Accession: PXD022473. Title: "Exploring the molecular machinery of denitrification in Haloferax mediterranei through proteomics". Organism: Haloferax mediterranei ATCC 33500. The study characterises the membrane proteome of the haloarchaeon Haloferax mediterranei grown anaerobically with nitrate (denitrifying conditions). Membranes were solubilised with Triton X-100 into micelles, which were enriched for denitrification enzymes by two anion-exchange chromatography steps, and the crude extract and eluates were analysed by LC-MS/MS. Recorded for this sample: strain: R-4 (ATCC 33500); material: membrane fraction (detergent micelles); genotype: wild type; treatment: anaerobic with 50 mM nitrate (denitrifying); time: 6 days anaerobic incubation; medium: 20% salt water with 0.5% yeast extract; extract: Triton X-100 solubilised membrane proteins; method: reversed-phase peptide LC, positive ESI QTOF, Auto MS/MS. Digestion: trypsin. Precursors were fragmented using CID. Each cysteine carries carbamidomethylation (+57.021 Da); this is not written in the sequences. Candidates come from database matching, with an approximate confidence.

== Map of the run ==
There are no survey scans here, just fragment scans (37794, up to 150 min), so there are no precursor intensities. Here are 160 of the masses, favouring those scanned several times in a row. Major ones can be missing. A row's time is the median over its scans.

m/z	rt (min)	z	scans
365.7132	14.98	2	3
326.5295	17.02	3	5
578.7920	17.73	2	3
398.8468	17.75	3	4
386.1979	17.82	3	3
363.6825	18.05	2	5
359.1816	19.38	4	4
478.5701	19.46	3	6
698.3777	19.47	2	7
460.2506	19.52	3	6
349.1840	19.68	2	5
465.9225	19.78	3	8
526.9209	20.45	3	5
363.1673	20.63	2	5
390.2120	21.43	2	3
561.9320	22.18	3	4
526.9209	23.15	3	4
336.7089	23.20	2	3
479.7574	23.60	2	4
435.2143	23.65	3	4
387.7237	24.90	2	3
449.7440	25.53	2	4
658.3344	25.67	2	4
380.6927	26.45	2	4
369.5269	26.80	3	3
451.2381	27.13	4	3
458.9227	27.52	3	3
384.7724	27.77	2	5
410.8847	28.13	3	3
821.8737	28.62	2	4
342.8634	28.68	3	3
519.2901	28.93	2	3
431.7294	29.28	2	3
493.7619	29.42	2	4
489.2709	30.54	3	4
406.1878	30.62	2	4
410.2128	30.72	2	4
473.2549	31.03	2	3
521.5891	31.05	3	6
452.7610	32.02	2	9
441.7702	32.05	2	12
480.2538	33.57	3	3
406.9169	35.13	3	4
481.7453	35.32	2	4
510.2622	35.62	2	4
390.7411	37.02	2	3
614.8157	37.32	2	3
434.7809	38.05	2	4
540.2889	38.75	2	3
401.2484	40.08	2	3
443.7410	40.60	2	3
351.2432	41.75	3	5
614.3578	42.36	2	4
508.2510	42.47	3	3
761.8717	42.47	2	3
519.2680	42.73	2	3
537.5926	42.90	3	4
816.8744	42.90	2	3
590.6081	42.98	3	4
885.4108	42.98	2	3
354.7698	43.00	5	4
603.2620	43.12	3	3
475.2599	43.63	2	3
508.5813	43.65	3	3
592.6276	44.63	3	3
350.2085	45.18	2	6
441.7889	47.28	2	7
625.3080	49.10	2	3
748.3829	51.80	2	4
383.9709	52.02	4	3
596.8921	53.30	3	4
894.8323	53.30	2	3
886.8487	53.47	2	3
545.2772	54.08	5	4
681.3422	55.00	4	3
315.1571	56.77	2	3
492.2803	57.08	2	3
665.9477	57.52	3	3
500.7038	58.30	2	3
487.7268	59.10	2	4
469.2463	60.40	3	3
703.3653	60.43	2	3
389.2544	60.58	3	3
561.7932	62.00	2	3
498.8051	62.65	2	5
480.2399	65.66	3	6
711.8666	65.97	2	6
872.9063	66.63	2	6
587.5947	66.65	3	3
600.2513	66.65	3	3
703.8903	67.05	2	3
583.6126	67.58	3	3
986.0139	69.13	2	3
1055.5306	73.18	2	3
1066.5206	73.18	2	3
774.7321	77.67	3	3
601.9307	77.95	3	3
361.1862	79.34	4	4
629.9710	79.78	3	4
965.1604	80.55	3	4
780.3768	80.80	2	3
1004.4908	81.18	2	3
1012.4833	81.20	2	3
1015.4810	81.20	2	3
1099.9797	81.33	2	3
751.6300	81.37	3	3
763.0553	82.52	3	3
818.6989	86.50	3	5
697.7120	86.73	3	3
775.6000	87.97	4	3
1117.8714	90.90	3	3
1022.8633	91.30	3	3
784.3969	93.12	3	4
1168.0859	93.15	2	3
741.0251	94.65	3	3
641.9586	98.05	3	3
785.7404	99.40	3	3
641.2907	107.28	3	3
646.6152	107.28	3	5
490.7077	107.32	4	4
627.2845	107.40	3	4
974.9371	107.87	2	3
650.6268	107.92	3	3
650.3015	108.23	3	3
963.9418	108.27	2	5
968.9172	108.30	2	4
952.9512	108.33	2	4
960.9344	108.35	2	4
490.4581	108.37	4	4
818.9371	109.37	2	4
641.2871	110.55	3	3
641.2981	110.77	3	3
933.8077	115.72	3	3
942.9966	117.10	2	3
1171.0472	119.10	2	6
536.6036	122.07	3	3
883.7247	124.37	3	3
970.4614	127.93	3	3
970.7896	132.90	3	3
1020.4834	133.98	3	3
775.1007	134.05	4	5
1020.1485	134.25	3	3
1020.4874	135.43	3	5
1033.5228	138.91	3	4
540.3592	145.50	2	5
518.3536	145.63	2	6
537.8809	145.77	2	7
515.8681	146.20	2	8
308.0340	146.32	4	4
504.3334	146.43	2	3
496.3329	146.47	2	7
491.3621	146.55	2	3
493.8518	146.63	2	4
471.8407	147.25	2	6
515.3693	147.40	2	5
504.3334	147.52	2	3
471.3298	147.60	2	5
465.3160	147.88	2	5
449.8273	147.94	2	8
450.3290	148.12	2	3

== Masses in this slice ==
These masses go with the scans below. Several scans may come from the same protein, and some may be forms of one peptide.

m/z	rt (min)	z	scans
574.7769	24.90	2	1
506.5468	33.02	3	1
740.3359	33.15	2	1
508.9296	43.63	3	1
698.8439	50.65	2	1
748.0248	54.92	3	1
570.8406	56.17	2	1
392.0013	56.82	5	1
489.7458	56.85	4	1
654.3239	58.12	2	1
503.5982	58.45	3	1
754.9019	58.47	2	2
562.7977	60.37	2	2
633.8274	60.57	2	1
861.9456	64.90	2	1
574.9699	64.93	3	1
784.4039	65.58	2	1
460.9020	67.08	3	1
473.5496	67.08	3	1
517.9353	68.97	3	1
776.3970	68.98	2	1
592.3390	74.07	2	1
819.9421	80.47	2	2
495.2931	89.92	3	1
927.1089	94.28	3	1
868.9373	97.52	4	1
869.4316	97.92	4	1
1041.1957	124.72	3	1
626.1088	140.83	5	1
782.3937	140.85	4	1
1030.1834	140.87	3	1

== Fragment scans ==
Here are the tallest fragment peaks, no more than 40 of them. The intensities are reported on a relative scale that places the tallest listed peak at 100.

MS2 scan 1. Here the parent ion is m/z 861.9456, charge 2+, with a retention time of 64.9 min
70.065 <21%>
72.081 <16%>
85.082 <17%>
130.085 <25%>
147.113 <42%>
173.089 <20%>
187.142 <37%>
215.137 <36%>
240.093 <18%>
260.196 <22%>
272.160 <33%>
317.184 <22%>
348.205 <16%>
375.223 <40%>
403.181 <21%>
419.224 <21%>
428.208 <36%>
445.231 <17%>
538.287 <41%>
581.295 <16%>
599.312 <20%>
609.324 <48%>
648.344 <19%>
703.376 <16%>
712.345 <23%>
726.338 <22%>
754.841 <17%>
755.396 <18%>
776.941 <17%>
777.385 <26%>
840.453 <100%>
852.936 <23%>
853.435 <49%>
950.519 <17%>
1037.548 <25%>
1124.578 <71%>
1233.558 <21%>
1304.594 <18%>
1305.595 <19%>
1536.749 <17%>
Annotated peaks:
* 147.113 = y1 +K
* 260.196 = y2 +L
* 375.223 = y3 +D
* 538.287 = y4 +Y
* 609.324 = y5 +A
* 950.519 = y8 +DLL
* 1037.548 = y9 +S
* 1124.578 = y10 +S
* 648.344 = y11++ +K(carb)
* 428.208 = b4
* 599.312 = b5 +K(carb)
* 130.085 = y1-NH3
* 703.376 = y12-H2O++
* 272.160 = a3
* 852.936 = prec-H2O++
* 853.435 = prec-NH3++
* 403.181 = SSDL internal
* 72.081 = V immonium
Putative IDs:
1. VAEQK(carb)SSDLLAYDLK 90%
Protein: Large ribosomal subunit protein uL11 (rplK, I3R886)

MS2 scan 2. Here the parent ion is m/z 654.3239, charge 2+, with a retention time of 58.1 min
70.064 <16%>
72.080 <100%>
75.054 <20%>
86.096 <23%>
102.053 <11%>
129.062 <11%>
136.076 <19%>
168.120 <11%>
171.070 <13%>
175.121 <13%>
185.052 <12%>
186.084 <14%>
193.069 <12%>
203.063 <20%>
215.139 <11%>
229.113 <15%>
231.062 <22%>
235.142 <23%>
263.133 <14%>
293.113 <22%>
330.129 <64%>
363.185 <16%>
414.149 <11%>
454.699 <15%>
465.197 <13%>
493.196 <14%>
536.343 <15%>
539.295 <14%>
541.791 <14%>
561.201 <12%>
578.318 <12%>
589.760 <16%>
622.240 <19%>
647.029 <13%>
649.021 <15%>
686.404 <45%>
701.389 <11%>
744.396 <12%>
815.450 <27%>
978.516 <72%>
Annotated peaks:
* 363.185 = y3 +SEK
* 686.404 = y6 +PLL
* 815.450 = y7 +E
* 978.516 = y8 +Y
* 539.295 = y9++ +V
* 231.062 = b2 +DD
* 330.129 = b3 +V
* 493.196 = b4 +Y
* 622.240 = b5 +E
* 203.063 = a2
* 465.197 = a4
* 293.113 = YE internal
* 70.064 = P immonium
* 72.080 = V immonium
* 86.096 = L/I immonium
* 136.076 = Y immonium
Putative IDs:
1. DDVYEPLLSEK 99%
Protein: glycine dehydrogenase (aminomethyl-transferring) (gcvP, I3R782)

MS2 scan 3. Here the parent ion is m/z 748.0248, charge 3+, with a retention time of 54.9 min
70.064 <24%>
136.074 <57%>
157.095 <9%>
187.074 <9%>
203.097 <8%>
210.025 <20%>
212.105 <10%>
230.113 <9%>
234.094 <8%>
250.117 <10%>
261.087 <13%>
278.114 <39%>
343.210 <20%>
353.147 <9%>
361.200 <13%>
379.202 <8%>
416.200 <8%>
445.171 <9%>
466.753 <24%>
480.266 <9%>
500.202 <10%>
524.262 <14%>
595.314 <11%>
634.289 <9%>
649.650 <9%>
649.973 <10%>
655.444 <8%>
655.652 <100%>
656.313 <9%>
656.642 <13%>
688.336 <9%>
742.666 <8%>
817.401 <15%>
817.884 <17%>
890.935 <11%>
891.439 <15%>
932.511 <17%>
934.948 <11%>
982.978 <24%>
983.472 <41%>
Annotated peaks:
* 343.210 = y3 +PAR
* 480.266 = y4 +H
* 932.511 = y9
* 466.753 = y9++
* 524.262 = y10++ +D
* 595.314 = y12++ +AA
* 817.401 = y16++
* 890.935 = y17++ +F
* 982.978 = y19++ +PS
* 655.652 = y19+++
* 278.114 = b2 +YN
* 261.087 = b2-NH3
* 445.171 = b4-NH3
* 250.117 = a2
* 212.105 = NP internal
* 70.064 = P immonium
* 136.074 = Y immonium
* 891.439 = y17++ M+1
* 983.472 = y19++ M+1
Putative IDs:
1. YNPSFTEDVAADPNAAVHPAR 90%
Protein: glycine dehydrogenase (aminomethyl-transferring) (gcvP, I3R782)

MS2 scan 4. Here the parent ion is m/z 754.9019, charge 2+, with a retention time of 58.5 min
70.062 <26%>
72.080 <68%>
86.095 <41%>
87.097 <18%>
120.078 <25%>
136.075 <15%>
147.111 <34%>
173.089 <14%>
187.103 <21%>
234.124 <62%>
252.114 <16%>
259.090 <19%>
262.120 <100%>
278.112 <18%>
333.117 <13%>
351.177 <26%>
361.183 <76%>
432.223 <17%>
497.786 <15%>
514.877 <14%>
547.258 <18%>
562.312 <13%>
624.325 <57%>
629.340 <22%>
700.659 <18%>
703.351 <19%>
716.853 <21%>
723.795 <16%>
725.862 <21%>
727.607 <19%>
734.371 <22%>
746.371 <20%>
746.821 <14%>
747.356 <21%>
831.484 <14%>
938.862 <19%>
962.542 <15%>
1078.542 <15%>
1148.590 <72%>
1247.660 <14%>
Annotated peaks:
* 147.111 = y1 +K
* 831.484 = y7
* 962.542 = y8 +M
* 1148.590 = y10 +AD
* 1247.660 = y11 +V
* 624.325 = y11++
* 262.120 = b2 +NF
* 361.183 = b3 +V
* 432.223 = b4 +A
* 547.258 = b5 +D
* 234.124 = a2
* 746.371 = prec-NH3++
* 72.080 = V immonium
* 86.095 = L/I immonium
* 120.078 = F immonium
Putative IDs:
1. NFVADMSVEQLKK 90%
Protein: Large ribosomal subunit protein uL11 (rplK, I3R886)

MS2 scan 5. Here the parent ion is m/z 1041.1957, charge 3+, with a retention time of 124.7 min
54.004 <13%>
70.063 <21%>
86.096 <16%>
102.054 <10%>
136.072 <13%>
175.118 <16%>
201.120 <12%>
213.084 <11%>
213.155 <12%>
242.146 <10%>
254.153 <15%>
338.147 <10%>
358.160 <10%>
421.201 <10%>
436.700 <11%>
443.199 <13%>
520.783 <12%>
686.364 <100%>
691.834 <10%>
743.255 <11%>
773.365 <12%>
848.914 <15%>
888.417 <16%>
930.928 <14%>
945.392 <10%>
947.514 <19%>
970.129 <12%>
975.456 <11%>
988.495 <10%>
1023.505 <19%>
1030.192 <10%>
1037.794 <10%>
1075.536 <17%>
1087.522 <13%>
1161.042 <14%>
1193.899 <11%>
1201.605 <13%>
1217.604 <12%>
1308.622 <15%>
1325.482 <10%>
Annotated peaks:
* 175.118 = y1 +R
* 686.364 = y6
* 1075.536 = y9 +EFL
* 421.201 = b4
* 930.928 = b21++
* 1087.522 = b24++ +LAE
* 1161.042 = b25++ +F
* 1217.604 = b26++ +L
* 358.160 = DEL internal
* 70.063 = P immonium
* 86.096 = L/I immonium
* 102.054 = E immonium
Putative IDs:
1. TFATPHGGGGPGAGPVGVVDELAEFLPSPMVR at M+2 60%
Protein: glycine dehydrogenase (aminomethyl-transferring) (gcvP, I3R782), if the peptide is right

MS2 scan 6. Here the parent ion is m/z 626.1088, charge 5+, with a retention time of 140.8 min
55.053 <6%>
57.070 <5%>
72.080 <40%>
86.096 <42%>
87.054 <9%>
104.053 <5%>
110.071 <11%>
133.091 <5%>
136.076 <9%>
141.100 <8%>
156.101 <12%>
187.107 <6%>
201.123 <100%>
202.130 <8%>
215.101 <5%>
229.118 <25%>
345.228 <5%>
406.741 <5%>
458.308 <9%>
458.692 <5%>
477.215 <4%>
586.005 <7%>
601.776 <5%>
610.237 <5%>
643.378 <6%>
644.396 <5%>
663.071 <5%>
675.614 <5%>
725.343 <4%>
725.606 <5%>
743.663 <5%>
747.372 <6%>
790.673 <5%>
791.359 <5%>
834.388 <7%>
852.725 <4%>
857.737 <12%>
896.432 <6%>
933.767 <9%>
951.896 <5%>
Annotated peaks:
* 345.228 = y3 +LGR
* 458.308 = y4 +L
* 643.378 = y6 +NA
* 747.372 = y21+++
* 857.737 = y24+++ +AEM
* 933.767 = y26+++ +DI
* 229.118 = b2 +DI
* 201.123 = a2
* 187.107 = VD-CO internal
* 215.101 = VD internal
* 72.080 = V immonium
* 86.096 = L/I immonium
* 87.054 = N immonium
* 104.053 = M immonium
* 110.071 = H immonium
* 136.076 = Y immonium
Putative IDs:
1. DIVDIAEMVHDAGGLLYYDGANLNALLGR with a potassium ion in place of a proton (+37.956 Da); the site is not settled 40%
Protein: glycine dehydrogenase (aminomethyl-transferring) (gcvP, I3R782), if the peptide is right

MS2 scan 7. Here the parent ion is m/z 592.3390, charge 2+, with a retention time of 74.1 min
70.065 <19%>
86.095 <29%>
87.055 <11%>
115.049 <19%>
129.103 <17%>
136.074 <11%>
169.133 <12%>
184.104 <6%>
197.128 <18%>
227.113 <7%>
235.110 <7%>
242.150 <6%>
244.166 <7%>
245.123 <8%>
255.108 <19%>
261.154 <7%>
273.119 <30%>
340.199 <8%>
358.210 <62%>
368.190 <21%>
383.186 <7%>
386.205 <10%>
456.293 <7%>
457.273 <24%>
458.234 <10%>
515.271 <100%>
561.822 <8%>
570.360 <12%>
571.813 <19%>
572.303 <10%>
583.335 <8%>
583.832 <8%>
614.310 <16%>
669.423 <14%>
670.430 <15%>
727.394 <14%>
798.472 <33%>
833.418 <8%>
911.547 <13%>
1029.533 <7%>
Annotated peaks:
* 261.154 = y3 +GGK
* 358.210 = y4 +P
* 457.273 = y5 +V
* 570.360 = y6 +L
* 669.423 = y7 +V
* 798.472 = y8 +E
* 911.547 = y9 +I
* 115.049 = b1 +(carb)-A
* 273.119 = b3 +GT
* 386.205 = b4 +I
* 614.310 = b6 +EV
* 727.394 = b7 +L
* 129.103 = y1-H2O
* 255.108 = b3-H2O
* 368.190 = b4-H2O
* 87.055 = a1
* 245.123 = a3
* 583.335 = prec-H2O++
* 583.832 = prec-NH3++
* 169.133 = VP-CO internal
* 197.128 = VP internal
* 70.065 = P immonium
* 86.095 = L/I immonium
Putative IDs:
1. (carb)-AGTIEVLVPGGK 85%
Protein: Large ribosomal subunit protein uL11 (rplK, I3R886)

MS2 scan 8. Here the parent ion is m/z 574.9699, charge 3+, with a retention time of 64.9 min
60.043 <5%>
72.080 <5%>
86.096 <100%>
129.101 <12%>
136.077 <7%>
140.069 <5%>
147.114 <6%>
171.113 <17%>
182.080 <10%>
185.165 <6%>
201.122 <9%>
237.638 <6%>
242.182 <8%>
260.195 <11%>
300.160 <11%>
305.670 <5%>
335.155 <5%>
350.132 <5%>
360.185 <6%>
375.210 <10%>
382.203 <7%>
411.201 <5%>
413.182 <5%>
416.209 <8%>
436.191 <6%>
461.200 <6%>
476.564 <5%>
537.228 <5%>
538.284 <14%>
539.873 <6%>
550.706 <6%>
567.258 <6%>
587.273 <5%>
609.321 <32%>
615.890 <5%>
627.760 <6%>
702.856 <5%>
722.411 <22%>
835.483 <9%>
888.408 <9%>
Same neutral mass as scan 1, at another charge and at about the same time. Recurring here: scan 1's y1, y2, y4 and y5.
Annotated peaks:
* 147.114 = y1 +K
* 260.195 = y2 +L
* 538.284 = y4 +YD
* 609.321 = y5 +A
* 722.411 = y6 +L
* 835.483 = y7 +L
* 171.113 = b2 +VA
* 300.160 = b3 +E
* 888.408 = b8
* 129.101 = y1-H2O
* 436.191 = b8-NH3++
* 461.200 = K(carb)SSD internal
* 72.080 = V immonium
* 86.096 = L/I immonium
* 136.077 = Y immonium
Putative IDs:
1. VAEQK(carb)SSDLLAYDLK 85%
Protein: Large ribosomal subunit protein uL11 (rplK, I3R886)

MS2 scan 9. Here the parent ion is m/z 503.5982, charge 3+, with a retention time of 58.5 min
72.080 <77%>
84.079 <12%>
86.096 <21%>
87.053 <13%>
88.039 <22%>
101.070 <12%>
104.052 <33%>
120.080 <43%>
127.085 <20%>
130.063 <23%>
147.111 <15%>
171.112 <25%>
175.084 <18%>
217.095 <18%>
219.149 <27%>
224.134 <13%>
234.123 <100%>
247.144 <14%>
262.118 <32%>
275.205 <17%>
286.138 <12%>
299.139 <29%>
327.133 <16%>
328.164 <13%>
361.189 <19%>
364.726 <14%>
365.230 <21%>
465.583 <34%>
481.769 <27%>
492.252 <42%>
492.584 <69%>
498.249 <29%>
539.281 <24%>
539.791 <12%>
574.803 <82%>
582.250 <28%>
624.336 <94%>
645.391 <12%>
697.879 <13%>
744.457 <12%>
The same neutral mass as scan 4, in a different charge state and at about the same time. Shared peaks include that scan's b2, b3, y1 and y11++.
Annotated peaks:
* 147.111 = y1 +K
* 275.205 = y2 +K
* 645.391 = y5 +EQL
* 744.457 = y6 +V
* 481.769 = y8++ +MS
* 539.281 = y9++ +D
* 574.803 = y10++ +A
* 624.336 = y11++ +V
* 697.879 = y12++ +F
* 465.583 = y12+++
* 262.118 = b2 +NF
* 361.189 = b3 +V
* 234.123 = a2
* 171.112 = VA internal
* 219.149 = FV-CO internal
* 247.144 = FV internal
* 286.138 = VAD internal
* 72.080 = V immonium
* 84.079 = K-NH3 immonium
* 86.096 = L/I immonium
* 88.039 = D immonium
* 101.070 = Q immonium
* 104.052 = M immonium
* 120.080 = F immonium
Putative IDs:
1. NFVADMSVEQLKK 99%
Protein: Large ribosomal subunit protein uL11 (rplK, I3R886)

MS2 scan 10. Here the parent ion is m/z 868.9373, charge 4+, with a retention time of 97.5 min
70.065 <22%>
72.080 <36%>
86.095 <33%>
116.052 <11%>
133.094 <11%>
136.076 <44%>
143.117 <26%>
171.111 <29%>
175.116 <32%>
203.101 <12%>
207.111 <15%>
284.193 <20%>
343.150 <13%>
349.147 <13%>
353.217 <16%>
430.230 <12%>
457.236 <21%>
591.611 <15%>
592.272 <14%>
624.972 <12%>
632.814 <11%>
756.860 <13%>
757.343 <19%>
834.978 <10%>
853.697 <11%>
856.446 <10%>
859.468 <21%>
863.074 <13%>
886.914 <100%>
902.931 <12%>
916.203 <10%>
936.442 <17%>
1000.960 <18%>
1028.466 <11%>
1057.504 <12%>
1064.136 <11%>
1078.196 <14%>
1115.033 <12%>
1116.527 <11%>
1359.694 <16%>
Annotated peaks:
* 175.116 = y1 +R
* 756.860 = y14++
* 886.914 = y16++ +PY
* 591.611 = y16+++
* 936.442 = y17++ +V
* 1000.960 = y18++ +E
* 1057.504 = y19++ +L
* 1115.033 = y20++ +D
* 171.111 = b2 +AV
* 284.193 = b3 +L
* 859.468 = b8
* 1359.694 = b13
* 143.117 = a2
* 70.065 = P immonium
* 72.080 = V immonium
* 86.095 = L/I immonium
* 136.076 = Y immonium
Putative IDs:
1. AVLNANYLASQVDLEVPYGPFHHEFAATAGDR 90%
Protein: glycine dehydrogenase (aminomethyl-transferring) (gcvP, I3R782)

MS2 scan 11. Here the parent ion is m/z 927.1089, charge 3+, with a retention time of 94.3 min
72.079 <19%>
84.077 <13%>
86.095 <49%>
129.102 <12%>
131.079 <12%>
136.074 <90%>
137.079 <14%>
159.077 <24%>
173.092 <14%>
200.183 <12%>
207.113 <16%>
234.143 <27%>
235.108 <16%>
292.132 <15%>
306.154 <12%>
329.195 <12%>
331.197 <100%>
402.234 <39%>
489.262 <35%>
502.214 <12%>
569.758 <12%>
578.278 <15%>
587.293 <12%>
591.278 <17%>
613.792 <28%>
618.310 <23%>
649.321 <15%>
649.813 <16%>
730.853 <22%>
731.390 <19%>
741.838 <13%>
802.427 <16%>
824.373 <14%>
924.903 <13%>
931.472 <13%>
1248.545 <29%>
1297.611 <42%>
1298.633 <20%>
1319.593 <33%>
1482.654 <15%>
Annotated peaks:
* 234.143 = y2 +SK
* 331.197 = y3 +P
* 402.234 = y4 +A
* 489.262 = y5 +S
* 618.310 = y6 +E
* 731.390 = y7 +L
* 802.427 = y8 +A
* 931.472 = y9 +E
* 1248.545 = y12 +DSD
* 1319.593 = y13 +A
* 1482.654 = y14 +Y
* 741.838 = y14++
* 159.077 = b2 +AS
* 502.214 = b5 +LDD
* 578.278 = b11++
* 613.792 = b12++ +A
* 1297.611 = b13 +A
* 649.321 = b13++
* 730.853 = b14++ +Y
* 924.903 = b18++
* 129.102 = y1-H2O
* 569.758 = b11-NH3++
* 207.113 = AY-CO internal
* 235.108 = AY internal
* 86.095 = L/I immonium
* 136.074 = Y immonium
* 137.079 = Y immonium M+1
Putative IDs:
1. ASLDDLAHAFNAAYADSDEALESAPSK 90%
Protein: glycine dehydrogenase (aminomethyl-transferring) (gcvP, I3R782)

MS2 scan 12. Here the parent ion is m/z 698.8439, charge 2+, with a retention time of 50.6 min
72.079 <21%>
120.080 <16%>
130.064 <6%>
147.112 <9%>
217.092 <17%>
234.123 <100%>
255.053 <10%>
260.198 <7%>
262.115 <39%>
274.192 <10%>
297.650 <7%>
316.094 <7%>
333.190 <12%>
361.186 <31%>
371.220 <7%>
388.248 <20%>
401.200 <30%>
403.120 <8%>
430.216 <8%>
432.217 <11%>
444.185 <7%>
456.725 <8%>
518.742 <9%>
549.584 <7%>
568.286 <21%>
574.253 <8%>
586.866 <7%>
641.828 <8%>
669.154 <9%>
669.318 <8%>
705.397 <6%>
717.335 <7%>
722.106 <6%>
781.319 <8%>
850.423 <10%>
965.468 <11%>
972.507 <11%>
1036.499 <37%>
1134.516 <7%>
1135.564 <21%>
Against scan 9, this peptide measures about 112.10 Da lighter. Recurring here: that scan's b2, b3 and y1. Moved by the same mass, divided by the ion's charge: scan 9's y11++ to 568.286 (y10++ here), y12++ to 641.828 (y11++ here).
Annotated peaks:
* 147.112 = y1 +K
* 260.198 = y2 +L
* 388.248 = y3 +Q
* 850.423 = y7
* 965.468 = y8 +D
* 1036.499 = y9 +A
* 1135.564 = y10 +V
* 568.286 = y10++
* 641.828 = y11++ +F
* 262.115 = b2 +NF
* 361.186 = b3 +V
* 432.217 = b4 +A
* 781.319 = b7 +DM(ox)S
* 234.123 = a2
* 333.190 = a3
* 72.079 = V immonium
* 120.080 = F immonium
Putative IDs:
1. NFVADM(ox)SVEQLK 99%
Protein: Large ribosomal subunit protein uL11 (rplK, I3R886)

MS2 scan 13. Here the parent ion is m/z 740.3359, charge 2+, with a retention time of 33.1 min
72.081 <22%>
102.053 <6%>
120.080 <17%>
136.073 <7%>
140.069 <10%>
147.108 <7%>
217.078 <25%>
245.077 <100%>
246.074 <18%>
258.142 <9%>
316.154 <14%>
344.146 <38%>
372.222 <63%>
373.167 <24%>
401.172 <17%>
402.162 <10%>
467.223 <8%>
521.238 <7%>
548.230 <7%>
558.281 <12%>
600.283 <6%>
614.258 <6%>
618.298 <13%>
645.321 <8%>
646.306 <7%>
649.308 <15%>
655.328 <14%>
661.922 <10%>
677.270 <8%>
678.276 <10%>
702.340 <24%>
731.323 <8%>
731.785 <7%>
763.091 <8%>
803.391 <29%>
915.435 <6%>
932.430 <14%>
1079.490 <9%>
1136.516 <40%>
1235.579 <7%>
Annotated peaks:
* 372.222 = y3 +PQK
* 558.281 = y5 +GE
* 645.321 = y6 +S
* 702.340 = y7 +G
* 803.391 = y8 +T
* 932.430 = y9 +E
* 1079.490 = y10 +F
* 1136.516 = y11 +G
* 1235.579 = y12 +V
* 618.298 = y12++
* 245.077 = b2 +DE
* 344.146 = b3 +V
* 401.172 = b4 +G
* 548.230 = b5 +F
* 677.270 = b6 +E
* 258.142 = y2-NH3
* 217.078 = a2
* 316.154 = a3
* 731.323 = prec-H2O++
* 72.081 = V immonium
* 120.080 = F immonium
Putative IDs:
1. DEVGFETGSGEPQK 99%
Protein: Large ribosomal subunit protein uL11 (rplK, I3R886)

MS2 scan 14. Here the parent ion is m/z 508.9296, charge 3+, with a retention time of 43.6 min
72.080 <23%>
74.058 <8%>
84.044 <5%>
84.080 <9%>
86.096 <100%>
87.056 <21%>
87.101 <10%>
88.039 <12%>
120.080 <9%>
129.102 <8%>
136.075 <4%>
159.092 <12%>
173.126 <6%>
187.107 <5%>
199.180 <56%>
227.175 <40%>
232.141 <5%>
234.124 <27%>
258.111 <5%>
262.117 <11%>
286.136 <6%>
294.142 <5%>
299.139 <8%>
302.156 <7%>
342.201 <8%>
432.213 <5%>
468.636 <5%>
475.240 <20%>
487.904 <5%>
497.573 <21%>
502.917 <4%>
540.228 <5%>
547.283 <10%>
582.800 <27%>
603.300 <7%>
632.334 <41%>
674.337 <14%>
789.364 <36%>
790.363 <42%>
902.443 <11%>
Against scan 9, this peptide measures about 15.99 Da heavier. Shared peaks include that scan's b2. Shifted by that mass, divided by the ion's charge: scan 9's y9++ to 547.283, y10++ to 582.800, y11++ to 632.334.
Annotated peaks:
* 547.283 = y9++
* 582.800 = y10++ +A
* 632.334 = y11++ +V
* 262.117 = b2 +NF
* 129.102 = y1-H2O
* 87.056 = a1
* 234.124 = a2
* 502.917 = prec-H2O+++
* 187.107 = SV internal
* 258.111 = EQ internal
* 72.080 = V immonium
* 84.044 = E-H2O immonium
* 84.080 = K-NH3 immonium
* 86.096 = L/I immonium
* 88.039 = D immonium
* 120.080 = F immonium
Putative IDs:
1. NFVADM(ox)SVEQLKK 90%
Protein: Large ribosomal subunit protein uL11 (rplK, I3R886)

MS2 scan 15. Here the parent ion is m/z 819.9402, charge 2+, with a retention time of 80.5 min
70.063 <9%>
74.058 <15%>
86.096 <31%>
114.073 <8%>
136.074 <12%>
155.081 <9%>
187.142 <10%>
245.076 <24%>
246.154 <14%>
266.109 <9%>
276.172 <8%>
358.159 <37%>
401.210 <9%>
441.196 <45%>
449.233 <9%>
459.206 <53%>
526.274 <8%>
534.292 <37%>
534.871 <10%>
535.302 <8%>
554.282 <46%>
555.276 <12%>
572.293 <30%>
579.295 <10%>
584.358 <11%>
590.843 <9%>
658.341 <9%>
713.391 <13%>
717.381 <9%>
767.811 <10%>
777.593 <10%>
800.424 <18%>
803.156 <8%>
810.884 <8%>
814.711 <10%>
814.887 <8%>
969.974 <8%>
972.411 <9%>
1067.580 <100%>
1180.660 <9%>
Annotated peaks:
* 246.154 = y2 +AR
* 584.358 = y5 +PQL
* 713.391 = y6 +E
* 800.424 = y7 +S
* 1067.580 = y10 +PGL
* 534.292 = y10++
* 1180.660 = y11 +L
* 590.843 = y11++
* 245.076 = b2 +DE
* 358.159 = b3 +L
* 459.206 = b4 +T
* 572.293 = b5 +L
* 441.196 = b4-H2O
* 554.282 = b5-H2O
* 155.081 = PG internal
* 70.063 = P immonium
* 74.058 = T immonium
* 86.096 = L/I immonium
Putative IDs:
1. DELTLPGLSEPQLAR 99%
Protein: glycine dehydrogenase (aminomethyl-transferring) (gcvP, I3R782)

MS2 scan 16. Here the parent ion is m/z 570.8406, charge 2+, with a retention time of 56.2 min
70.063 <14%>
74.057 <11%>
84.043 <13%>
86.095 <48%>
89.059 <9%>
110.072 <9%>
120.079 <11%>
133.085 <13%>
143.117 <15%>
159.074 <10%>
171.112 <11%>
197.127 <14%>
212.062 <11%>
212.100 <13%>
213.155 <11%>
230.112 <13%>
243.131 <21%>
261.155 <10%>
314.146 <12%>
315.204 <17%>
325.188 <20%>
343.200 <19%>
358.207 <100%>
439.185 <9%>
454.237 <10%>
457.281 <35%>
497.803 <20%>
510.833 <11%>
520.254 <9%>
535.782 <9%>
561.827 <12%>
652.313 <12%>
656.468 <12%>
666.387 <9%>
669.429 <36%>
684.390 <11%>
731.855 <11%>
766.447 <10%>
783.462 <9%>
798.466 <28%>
Against scan 7, the neutral mass is about 43.00 Da lighter. The peaks in common include that scan's y3, y4, y5, y7 and y8. Moved by the same mass: scan 7's b4 to 343.200, b7 to 684.390.
Annotated peaks:
* 261.155 = y3 +GGK
* 358.207 = y4 +P
* 457.281 = y5 +V
* 669.429 = y7 +VL
* 798.466 = y8 +E
* 230.112 = b3 +AGT
* 343.200 = b4 +I
* 684.390 = b7 +EVL
* 783.462 = b8 +V
* 497.803 = y10-H2O++
* 212.100 = b3-H2O
* 325.188 = b4-H2O
* 454.237 = b5-H2O
* 666.387 = b7-H2O
* 315.204 = a4
* 561.827 = prec-H2O++
* 159.074 = GT internal
* 197.127 = VP internal
* 70.063 = P immonium
* 86.095 = L/I immonium
Putative IDs:
1. AGTIEVLVPGGK 99%
Protein: Large ribosomal subunit protein uL11 (rplK, I3R886)

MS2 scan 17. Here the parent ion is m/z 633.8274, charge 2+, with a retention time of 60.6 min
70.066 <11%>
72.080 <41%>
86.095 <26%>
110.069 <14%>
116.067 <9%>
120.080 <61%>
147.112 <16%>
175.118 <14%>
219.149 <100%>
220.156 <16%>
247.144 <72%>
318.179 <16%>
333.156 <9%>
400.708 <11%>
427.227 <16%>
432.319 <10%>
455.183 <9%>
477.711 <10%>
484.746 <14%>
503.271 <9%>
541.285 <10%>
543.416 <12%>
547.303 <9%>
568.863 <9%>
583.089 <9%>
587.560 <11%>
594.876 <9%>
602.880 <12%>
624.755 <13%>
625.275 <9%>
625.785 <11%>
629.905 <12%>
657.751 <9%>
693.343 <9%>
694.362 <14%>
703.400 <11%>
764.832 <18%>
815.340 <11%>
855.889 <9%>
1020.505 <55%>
Annotated peaks:
* 147.112 = y1 +K
* 703.400 = y6
* 1020.505 = y9 +ADM
* 247.144 = b2 +FV
* 318.179 = b3 +A
* 219.149 = a2
* 72.080 = V immonium
* 86.095 = L/I immonium
* 120.080 = F immonium
Putative IDs:
1. FVADMSVEQLK 35%
Protein: Large ribosomal subunit protein uL11 (rplK, I3R886), if the peptide is right

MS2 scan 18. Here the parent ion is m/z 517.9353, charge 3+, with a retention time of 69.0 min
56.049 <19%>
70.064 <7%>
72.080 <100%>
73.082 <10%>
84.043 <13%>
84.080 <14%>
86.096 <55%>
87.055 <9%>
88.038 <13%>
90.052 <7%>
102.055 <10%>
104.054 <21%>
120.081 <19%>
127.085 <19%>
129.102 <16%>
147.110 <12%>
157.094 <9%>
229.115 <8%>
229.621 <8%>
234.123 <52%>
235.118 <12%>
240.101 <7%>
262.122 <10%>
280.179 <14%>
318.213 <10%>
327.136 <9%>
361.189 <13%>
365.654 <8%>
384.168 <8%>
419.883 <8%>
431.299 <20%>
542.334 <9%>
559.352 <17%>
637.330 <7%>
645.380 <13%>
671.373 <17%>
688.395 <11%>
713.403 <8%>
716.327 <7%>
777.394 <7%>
Relative to scan 4, this peptide measures about 42.99 Da heavier. Recurring here: that scan's b2, b3 and y1.
Annotated peaks:
* 147.110 = y1 +K
* 318.213 = y2 +K(carb)
* 431.299 = y3 +L
* 559.352 = y4 +Q
* 280.179 = y4++
* 688.395 = y5 +E
* 262.122 = b2 +NF
* 361.189 = b3 +V
* 129.102 = y1-H2O
* 542.334 = y4-NH3
* 671.373 = y5-NH3
* 637.330 = y11-NH3++
* 87.055 = a1
* 234.123 = a2
* 72.080 = V immonium
* 84.043 = E-H2O immonium
* 84.080 = K-NH3 immonium
* 86.096 = L/I immonium
* 88.038 = D immonium
* 102.055 = E immonium
* 104.054 = M immonium
* 120.081 = F immonium
Putative IDs:
1. NFVADMSVEQLK(carb)K 90%
Protein: Large ribosomal subunit protein uL11 (rplK, I3R886)

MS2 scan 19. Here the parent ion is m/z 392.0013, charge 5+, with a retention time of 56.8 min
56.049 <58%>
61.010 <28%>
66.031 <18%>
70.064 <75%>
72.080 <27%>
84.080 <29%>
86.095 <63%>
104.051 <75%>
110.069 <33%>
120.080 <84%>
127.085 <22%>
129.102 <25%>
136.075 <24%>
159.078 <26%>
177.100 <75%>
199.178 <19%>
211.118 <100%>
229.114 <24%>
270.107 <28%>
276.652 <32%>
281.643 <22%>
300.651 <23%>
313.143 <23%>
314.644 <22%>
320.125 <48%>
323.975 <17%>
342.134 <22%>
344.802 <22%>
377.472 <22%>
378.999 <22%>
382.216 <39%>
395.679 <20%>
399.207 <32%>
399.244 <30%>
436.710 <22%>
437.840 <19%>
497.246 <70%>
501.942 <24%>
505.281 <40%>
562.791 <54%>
Annotated peaks:
* 399.207 = y6++
* 505.281 = y8++ +IV
* 562.791 = y9++ +D
* 382.216 = b4
* 497.246 = b5 +D
* 314.644 = b6++ +M
* 129.102 = y1-H2O
* 211.118 = b2-NH3
* 270.107 = PGD internal
* 320.125 = GFD internal
* 70.064 = P immonium
* 72.080 = V immonium
* 84.080 = K-NH3 immonium
* 86.095 = L/I immonium
* 104.051 = M immonium
* 110.069 = H immonium
* 120.080 = F immonium
* 136.075 = Y immonium
Putative IDs:
1. ARPGDMGFDIVHYNVHK 90%
Protein: glycine dehydrogenase (aminomethyl-transferring) (gcvP, I3R782)

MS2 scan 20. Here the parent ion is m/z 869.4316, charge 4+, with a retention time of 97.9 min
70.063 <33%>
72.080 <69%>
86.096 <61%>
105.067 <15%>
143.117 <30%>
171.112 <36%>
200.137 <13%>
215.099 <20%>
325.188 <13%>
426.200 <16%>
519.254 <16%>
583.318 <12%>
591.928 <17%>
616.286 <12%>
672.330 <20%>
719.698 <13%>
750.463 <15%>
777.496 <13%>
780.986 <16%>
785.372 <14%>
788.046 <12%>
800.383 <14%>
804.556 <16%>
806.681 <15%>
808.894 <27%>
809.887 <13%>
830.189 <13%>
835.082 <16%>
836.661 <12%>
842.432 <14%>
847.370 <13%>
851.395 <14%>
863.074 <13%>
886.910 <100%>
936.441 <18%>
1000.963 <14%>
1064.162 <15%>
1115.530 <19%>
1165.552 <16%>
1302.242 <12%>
Annotated peaks:
* 519.254 = y5
* 886.910 = y16++
* 936.441 = y17++ +V
* 1000.963 = y18++ +E
* 171.112 = b2 +AV
* 583.318 = b6
* 842.432 = b8-NH3
* 143.117 = a2
* 70.063 = P immonium
* 72.080 = V immonium
* 86.096 = L/I immonium
Putative IDs:
1. AVLNANYLASQVDLEVPYGPFHHEFAATAGDR at M+2 55%
Protein: glycine dehydrogenase (aminomethyl-transferring) (gcvP, I3R782), if the peptide is right

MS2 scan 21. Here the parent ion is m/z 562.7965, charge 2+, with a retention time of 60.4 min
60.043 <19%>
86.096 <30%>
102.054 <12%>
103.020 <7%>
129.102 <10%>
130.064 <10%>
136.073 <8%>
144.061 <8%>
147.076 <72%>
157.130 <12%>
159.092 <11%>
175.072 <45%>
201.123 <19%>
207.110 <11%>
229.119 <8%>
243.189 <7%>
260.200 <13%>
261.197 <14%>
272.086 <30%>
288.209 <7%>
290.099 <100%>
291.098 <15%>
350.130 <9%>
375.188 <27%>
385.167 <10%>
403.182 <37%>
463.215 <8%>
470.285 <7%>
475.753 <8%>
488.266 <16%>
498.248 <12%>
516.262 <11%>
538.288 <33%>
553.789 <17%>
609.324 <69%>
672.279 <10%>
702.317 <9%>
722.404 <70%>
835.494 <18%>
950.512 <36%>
Against scan 1, this peptide measures about 598.30 Da lighter. The peaks in common include scan 1's y2, y4, y5 and y8.
Annotated peaks:
* 260.200 = y2 +LK
* 538.288 = y4 +YD
* 609.324 = y5 +A
* 722.404 = y6 +L
* 835.494 = y7 +L
* 950.512 = y8 +D
* 175.072 = b2 +SS
* 290.099 = b3 +D
* 403.182 = b4 +L
* 516.262 = b5 +L
* 129.102 = y1-H2O
* 272.086 = b3-H2O
* 385.167 = b4-H2O
* 147.076 = a2
* 375.188 = a4
* 553.789 = prec-H2O++
* 201.123 = DL-CO internal
* 229.119 = DL internal
* 86.096 = L/I immonium
* 136.073 = Y immonium
Putative IDs:
1. SSDLLAYDLK 99%
Protein: Large ribosomal subunit protein uL11 (rplK, I3R886)

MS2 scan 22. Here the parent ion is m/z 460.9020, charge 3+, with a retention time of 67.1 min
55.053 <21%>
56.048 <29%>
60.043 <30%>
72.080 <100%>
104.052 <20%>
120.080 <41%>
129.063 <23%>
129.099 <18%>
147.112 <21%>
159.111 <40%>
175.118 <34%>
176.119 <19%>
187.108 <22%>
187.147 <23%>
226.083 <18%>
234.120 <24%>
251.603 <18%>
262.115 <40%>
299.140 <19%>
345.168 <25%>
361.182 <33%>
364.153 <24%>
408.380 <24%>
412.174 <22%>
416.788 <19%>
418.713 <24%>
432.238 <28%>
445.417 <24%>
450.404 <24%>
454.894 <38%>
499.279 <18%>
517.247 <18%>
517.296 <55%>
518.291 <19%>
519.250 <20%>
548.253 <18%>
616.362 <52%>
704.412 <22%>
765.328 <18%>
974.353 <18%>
Compared with scan 12, the neutral mass is about 15.99 Da lighter. Recurring here: that scan's b2, b3 and y1. Shifted by that mass: scan 12's b7 to 765.328.
Annotated peaks:
* 147.112 = y1 +K
* 517.296 = y4 +EQL
* 616.362 = y5 +V
* 262.115 = b2 +NF
* 361.182 = b3 +V
* 765.328 = b7
* 499.279 = y4-H2O
* 234.120 = a2
* 454.894 = prec-H2O+++
* 159.111 = SV-CO internal
* 187.108 = SV internal
* 60.043 = S immonium
* 72.080 = V immonium
* 104.052 = M immonium
* 120.080 = F immonium
Putative IDs:
1. NFVADMSVEQLK 90%
Protein: Large ribosomal subunit protein uL11 (rplK, I3R886)

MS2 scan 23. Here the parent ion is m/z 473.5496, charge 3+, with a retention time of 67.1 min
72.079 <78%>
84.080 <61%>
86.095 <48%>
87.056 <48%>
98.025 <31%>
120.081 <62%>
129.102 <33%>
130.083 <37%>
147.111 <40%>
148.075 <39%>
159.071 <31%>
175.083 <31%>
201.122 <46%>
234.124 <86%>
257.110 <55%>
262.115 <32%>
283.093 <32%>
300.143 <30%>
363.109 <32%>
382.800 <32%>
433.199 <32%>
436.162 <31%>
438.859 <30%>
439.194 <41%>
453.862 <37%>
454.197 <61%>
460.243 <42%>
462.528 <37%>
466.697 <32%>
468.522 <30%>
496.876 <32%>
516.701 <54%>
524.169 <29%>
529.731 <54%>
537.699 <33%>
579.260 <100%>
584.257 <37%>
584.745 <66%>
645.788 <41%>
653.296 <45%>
Annotated peaks: -
Putative IDs: unassigned

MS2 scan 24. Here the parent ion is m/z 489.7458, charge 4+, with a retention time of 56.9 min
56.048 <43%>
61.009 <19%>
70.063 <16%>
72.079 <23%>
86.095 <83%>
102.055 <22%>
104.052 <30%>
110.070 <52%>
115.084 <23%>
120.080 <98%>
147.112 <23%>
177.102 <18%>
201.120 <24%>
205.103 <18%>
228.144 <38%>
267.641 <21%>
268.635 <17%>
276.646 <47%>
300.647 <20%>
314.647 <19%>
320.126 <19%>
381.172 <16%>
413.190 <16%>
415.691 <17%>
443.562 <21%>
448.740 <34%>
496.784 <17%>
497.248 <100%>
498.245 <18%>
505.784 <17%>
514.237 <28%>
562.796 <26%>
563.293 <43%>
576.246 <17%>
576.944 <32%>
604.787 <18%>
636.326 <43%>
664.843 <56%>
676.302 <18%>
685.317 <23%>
Same neutral mass as scan 19, in a different charge state and at about the same time. Shared peaks include scan 19's b5, b6++ and y9++.
Annotated peaks:
* 147.112 = y1 +K
* 448.740 = y7++
* 562.796 = y9++ +DI
* 636.326 = y10++ +F
* 664.843 = y11++ +G
* 443.562 = y11+++
* 576.944 = y15+++
* 228.144 = b2 +AR
* 497.248 = b5 +PGD
* 314.647 = b6++ +M
* 685.317 = b7 +G
* 320.126 = GFD internal
* 514.237 = VHYN internal
* 70.063 = P immonium
* 72.079 = V immonium
* 86.095 = L/I immonium
* 104.052 = M immonium
* 110.070 = H immonium
* 120.080 = F immonium
Putative IDs:
1. ARPGDMGFDIVHYNVHK 90%
Protein: glycine dehydrogenase (aminomethyl-transferring) (gcvP, I3R782)

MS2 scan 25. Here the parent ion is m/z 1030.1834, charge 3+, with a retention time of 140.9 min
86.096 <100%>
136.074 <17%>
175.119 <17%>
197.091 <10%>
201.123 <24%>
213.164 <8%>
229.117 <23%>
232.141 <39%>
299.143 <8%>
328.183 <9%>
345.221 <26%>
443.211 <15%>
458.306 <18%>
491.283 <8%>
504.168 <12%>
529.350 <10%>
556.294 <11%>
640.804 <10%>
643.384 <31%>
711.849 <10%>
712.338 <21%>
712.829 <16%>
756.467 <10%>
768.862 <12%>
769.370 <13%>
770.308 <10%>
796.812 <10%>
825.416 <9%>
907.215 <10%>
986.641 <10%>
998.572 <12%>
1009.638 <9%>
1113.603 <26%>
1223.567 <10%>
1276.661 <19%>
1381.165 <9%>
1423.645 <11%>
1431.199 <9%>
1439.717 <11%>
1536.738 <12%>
Annotated peaks:
* 175.119 = y1 +R
* 232.141 = y2 +G
* 345.221 = y3 +L
* 458.306 = y4 +L
* 529.350 = y5 +A
* 643.384 = y6 +N
* 756.467 = y7 +L
* 998.572 = y10 +GAN
* 1113.603 = y11 +D
* 1276.661 = y12 +Y
* 1439.717 = y13 +Y
* 1381.165 = y26++
* 229.117 = b2 +DI
* 328.183 = b3 +V
* 443.211 = b4 +D
* 556.294 = b5 +I
* 1423.645 = b14
* 712.338 = b14++
* 1536.738 = b15 +L
* 768.862 = b15++
* 825.416 = b16++ +L
* 1223.567 = b23++
* 491.283 = y10-NH3++
* 711.849 = y13-NH3++
* 201.123 = a2
* 86.096 = L/I immonium
* 136.074 = Y immonium
* 769.370 = b15++ M+1
Putative IDs:
1. DIVDIAEMVHDAGGLLYYDGANLNALLGR 99%
Protein: glycine dehydrogenase (aminomethyl-transferring) (gcvP, I3R782)

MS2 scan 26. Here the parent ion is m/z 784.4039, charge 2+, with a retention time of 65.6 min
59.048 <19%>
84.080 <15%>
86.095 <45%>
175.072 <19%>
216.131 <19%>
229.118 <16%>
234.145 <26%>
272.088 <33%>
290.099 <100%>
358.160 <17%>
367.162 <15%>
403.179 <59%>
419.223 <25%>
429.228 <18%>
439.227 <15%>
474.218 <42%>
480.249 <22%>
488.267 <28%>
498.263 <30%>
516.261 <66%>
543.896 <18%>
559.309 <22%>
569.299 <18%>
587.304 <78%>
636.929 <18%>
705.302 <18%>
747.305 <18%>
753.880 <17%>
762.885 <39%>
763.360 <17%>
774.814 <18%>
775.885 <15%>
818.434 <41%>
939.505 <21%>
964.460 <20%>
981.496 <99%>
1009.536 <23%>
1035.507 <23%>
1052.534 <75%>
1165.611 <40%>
Against scan 21, this peptide measures about 443.21 Da heavier. The peaks in common include that scan's b2, b3, b4 and b5. Moved by the same mass: scan 21's y4 to 981.496 (y8 here), y5 to 1052.534 (y9 here), y6 to 1165.611 (y10 here).
Annotated peaks:
* 234.145 = y2 +SK
* 419.223 = y4 +NA
* 818.434 = y7 +DLK(carb)
* 981.496 = y8 +Y
* 1052.534 = y9 +A
* 1165.611 = y10 +L
* 175.072 = b2 +SS
* 290.099 = b3 +D
* 403.179 = b4 +L
* 516.261 = b5 +L
* 587.304 = b6 +A
* 216.131 = y2-H2O
* 964.460 = y8-NH3
* 1035.507 = y9-NH3
* 272.088 = b3-H2O
* 498.263 = b5-H2O
* 569.299 = b6-H2O
* 488.267 = a5
* 559.309 = a6
* 775.885 = prec-NH3++
* 229.118 = DL internal
* 84.080 = K-NH3 immonium
* 86.095 = L/I immonium
Putative IDs:
1. SSDLLAYDLK(carb)NASK 90%
Protein: Large ribosomal subunit protein uL11 (rplK, I3R886)

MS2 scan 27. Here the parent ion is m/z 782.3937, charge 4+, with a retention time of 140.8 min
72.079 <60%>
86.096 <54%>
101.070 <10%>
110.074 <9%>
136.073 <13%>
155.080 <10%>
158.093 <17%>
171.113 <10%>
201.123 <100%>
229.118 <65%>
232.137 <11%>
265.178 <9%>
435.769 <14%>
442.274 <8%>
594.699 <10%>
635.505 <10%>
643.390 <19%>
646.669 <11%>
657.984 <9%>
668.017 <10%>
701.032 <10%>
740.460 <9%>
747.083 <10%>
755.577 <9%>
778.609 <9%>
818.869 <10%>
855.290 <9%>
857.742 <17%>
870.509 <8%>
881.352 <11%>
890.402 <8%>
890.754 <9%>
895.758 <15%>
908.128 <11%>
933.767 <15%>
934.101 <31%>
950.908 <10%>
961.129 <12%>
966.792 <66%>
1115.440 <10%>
Annotated peaks:
* 232.137 = y2 +GR
* 265.178 = y5++ +ALL
* 643.390 = y6 +N
* 870.509 = y8 +NL
* 435.769 = y8++
* 857.742 = y24+++
* 933.767 = y26+++ +DI
* 966.792 = y27+++ +V
* 229.118 = b2 +DI
* 158.093 = y1-NH3
* 201.123 = a2
* 171.113 = GL internal
* 72.079 = V immonium
* 86.096 = L/I immonium
* 110.074 = H immonium
* 136.073 = Y immonium
* 934.101 = y26+++ M+1
Putative IDs:
1. DIVDIAEM(ox)VHDAGGLLYYDGANLNALLGR and a sodium ion in place of a proton (+21.982 Da), position not fixed by the fragments 25%
Protein: glycine dehydrogenase (aminomethyl-transferring) (gcvP, I3R782), if the peptide is right

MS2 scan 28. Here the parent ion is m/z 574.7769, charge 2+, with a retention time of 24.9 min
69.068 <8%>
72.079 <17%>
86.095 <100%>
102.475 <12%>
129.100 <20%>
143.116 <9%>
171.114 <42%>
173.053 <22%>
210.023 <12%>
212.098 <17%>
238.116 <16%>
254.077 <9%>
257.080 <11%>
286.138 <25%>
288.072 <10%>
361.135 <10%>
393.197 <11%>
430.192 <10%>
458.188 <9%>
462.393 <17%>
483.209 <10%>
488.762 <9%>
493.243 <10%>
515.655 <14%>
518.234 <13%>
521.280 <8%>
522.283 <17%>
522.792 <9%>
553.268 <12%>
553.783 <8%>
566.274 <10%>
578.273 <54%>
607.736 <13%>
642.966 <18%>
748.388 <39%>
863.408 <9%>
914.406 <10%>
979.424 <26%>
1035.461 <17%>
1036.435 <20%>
Annotated peaks:
* 578.273 = y6
* 748.388 = y8 +GL
* 863.408 = y9 +D
* 1035.461 = y11 +GD
* 518.234 = y11++
* 171.114 = b2 +LG
* 286.138 = b3 +D
* 458.188 = b5 +DG
* 553.268 = b6-H2O
* 143.116 = a2
* 430.192 = a5
* 361.135 = ADSS internal
* 86.095 = L/I immonium
Putative IDs:
1. LGDDGLADSSAK 99%
Protein: glycine dehydrogenase (aminomethyl-transferring) (gcvP, I3R782)

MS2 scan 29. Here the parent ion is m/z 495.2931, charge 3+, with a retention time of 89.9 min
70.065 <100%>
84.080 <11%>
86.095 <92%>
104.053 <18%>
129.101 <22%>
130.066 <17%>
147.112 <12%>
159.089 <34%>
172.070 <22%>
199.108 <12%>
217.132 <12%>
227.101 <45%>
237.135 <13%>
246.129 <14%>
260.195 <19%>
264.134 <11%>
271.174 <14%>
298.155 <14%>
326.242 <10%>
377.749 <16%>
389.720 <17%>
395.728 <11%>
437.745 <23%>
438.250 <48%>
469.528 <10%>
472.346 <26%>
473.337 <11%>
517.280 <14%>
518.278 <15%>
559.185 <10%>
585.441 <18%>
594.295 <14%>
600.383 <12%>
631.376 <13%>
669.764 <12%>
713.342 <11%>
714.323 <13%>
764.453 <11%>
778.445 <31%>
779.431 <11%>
Annotated peaks:
* 147.112 = y1 +K
* 260.195 = y2 +I
* 472.346 = y4 +VL
* 585.441 = y5 +L
* 237.135 = b2 +VH
* 713.342 = b7
* 129.101 = y1-H2O
* 377.749 = y6-NH3++
* 326.242 = LVL internal
* 84.080 = K-NH3 immonium
* 86.095 = L/I immonium
* 159.089 = W immonium
Putative IDs:
1. VHGFTGNWLVLIK 90%
Protein: glycine dehydrogenase (aminomethyl-transferring) (gcvP, I3R782)

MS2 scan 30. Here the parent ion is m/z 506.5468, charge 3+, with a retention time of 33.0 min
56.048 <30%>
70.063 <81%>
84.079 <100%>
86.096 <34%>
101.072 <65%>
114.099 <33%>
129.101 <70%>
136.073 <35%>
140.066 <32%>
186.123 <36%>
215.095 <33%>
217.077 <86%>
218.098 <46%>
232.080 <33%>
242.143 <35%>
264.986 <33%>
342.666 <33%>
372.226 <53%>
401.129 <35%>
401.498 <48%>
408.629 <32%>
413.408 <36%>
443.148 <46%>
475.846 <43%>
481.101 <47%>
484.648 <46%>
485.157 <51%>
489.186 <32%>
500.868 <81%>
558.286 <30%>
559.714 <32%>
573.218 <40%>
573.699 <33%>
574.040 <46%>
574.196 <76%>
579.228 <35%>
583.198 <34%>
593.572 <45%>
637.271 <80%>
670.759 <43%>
Annotated peaks:
* 372.226 = y3 +PQK
* 558.286 = y5 +GE
* 637.271 = y12++
* 129.101 = y1-H2O
* 342.666 = y7-H2O++
* 579.228 = y11-NH3++
* 500.868 = prec-NH3+++
* 70.063 = P immonium
* 101.072 = Q immonium
Putative IDs:
1. DEVGFETGSGEPQK, carrying a potassium ion in place of a proton (+37.956 Da) at an undetermined site 30%
Protein: Large ribosomal subunit protein uL11 (rplK, I3R886), if the peptide is right

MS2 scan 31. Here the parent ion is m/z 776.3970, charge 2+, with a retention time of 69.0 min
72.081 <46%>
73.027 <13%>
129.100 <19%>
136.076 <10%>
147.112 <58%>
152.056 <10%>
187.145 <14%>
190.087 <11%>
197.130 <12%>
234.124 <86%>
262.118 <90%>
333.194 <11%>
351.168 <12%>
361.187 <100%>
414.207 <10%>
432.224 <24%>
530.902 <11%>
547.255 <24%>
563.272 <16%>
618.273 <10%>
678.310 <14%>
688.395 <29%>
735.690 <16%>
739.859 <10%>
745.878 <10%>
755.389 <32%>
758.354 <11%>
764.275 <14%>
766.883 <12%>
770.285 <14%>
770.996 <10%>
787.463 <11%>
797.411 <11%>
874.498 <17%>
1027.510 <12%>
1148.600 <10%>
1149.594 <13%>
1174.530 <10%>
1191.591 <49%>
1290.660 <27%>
The same neutral mass as scan 18, at another charge and at about the same time. The peaks in common include that scan's b2, b3, y1 and y5.
Annotated peaks:
* 147.112 = y1 +K
* 688.395 = y5
* 787.463 = y6 +V
* 874.498 = y7 +S
* 1191.591 = y10 +ADM
* 1290.660 = y11 +V
* 262.118 = b2 +NF
* 361.187 = b3 +V
* 432.224 = b4 +A
* 547.255 = b5 +D
* 129.100 = y1-H2O
* 414.207 = b4-H2O
* 234.124 = a2
* 333.194 = a3
* 72.081 = V immonium
Putative IDs:
1. NFVADMSVEQLK(carb)K 85%
Protein: Large ribosomal subunit protein uL11 (rplK, I3R886)

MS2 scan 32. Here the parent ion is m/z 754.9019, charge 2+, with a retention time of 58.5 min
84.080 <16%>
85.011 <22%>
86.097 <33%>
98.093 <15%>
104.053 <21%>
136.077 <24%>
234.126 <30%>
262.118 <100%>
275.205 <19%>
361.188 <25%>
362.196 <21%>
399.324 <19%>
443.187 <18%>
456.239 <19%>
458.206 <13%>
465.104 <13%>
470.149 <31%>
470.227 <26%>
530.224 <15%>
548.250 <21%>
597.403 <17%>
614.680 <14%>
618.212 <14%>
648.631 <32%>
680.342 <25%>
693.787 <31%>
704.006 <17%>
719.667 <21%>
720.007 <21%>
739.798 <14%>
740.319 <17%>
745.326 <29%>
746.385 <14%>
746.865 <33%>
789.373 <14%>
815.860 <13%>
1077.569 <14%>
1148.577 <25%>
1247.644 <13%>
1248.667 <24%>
The same precursor as scan 4 and at about the same time. The peaks in common include scan 4's b2, b3, y10 and y11.
Annotated peaks:
* 275.205 = y2 +KK
* 1077.569 = y9
* 1148.577 = y10 +A
* 1247.644 = y11 +V
* 262.118 = b2 +NF
* 361.188 = b3 +V
* 530.224 = b5-NH3
* 234.126 = a2
* 746.385 = prec-NH3++
* 84.080 = K-NH3 immonium
* 86.097 = L/I immonium
* 104.053 = M immonium
Putative IDs:
1. NFVADMSVEQLKK 90%
Protein: Large ribosomal subunit protein uL11 (rplK, I3R886)

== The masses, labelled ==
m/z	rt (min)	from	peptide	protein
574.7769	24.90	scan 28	LGDDGLADSSAK	gcvP
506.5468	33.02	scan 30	DEVGFETGSGEPQK with a potassium ion in place of a proton (+37.956 Da); the site is not settled (only a guess)	rplK, if the peptide is right
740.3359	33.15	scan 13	DEVGFETGSGEPQK	rplK
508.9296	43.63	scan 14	NFVADM(ox)SVEQLKK	rplK
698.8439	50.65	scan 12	NFVADM(ox)SVEQLK	rplK
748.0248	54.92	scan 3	YNPSFTEDVAADPNAAVHPAR	gcvP
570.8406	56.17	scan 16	AGTIEVLVPGGK	rplK
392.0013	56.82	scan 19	ARPGDMGFDIVHYNVHK	gcvP
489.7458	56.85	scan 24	ARPGDMGFDIVHYNVHK	gcvP
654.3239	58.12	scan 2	DDVYEPLLSEK	gcvP
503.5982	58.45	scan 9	NFVADMSVEQLKK	rplK
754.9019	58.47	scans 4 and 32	NFVADMSVEQLKK	rplK
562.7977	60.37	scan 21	SSDLLAYDLK	rplK
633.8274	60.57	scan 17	FVADMSVEQLK (only a guess)	rplK, if the peptide is right
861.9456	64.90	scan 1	VAEQK(carb)SSDLLAYDLK	rplK
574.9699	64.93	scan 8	VAEQK(carb)SSDLLAYDLK	rplK
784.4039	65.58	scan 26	SSDLLAYDLK(carb)NASK	rplK
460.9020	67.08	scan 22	NFVADMSVEQLK	rplK
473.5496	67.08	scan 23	unknown	-
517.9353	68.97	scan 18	NFVADMSVEQLK(carb)K	rplK
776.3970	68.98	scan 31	NFVADMSVEQLK(carb)K	rplK
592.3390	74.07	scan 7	(carb)-AGTIEVLVPGGK	rplK
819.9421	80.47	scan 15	DELTLPGLSEPQLAR	gcvP
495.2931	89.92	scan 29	VHGFTGNWLVLIK	gcvP
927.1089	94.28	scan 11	ASLDDLAHAFNAAYADSDEALESAPSK	gcvP
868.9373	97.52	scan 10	AVLNANYLASQVDLEVPYGPFHHEFAATAGDR	gcvP
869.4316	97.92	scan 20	AVLNANYLASQVDLEVPYGPFHHEFAATAGDR at M+2 (uncertain)	gcvP, if the peptide is right
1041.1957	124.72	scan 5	TFATPHGGGGPGAGPVGVVDELAEFLPSPMVR at M+2 (uncertain)	gcvP, if the peptide is right
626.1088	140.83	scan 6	DIVDIAEMVHDAGGLLYYDGANLNALLGR plus a potassium ion in place of a proton (+37.956 Da), site not determined (only a guess)	gcvP, if the peptide is right
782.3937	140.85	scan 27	DIVDIAEM(ox)VHDAGGLLYYDGANLNALLGR with a sodium ion in place of a proton (+21.982 Da); the site is not settled (only a guess)	gcvP, if the peptide is right
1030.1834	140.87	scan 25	DIVDIAEMVHDAGGLLYYDGANLNALLGR	gcvP

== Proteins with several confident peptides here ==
- Scans 1, 4, 7, 8, 9, 12, 13, 14, 16, 18, 21, 22, 26, 31 and 32: 7 peptides of Large ribosomal subunit protein uL11 (rplK, I3R886). These scans cover residues 2-13 and 77-122 of its 159 residues. Scans 17 and 30 may belong here too.
- Scans 2, 3, 10, 11, 15, 19, 24, 25, 28 and 29: 9 peptides of glycine dehydrogenase (aminomethyl-transferring) (gcvP, I3R782). These scans cover residues 11-21, 41-55, 81-101, 223-268, 318-330, 338-381 and 421-447 of its 473 residues. Scans 5, 6, 20 and 27 may belong here too.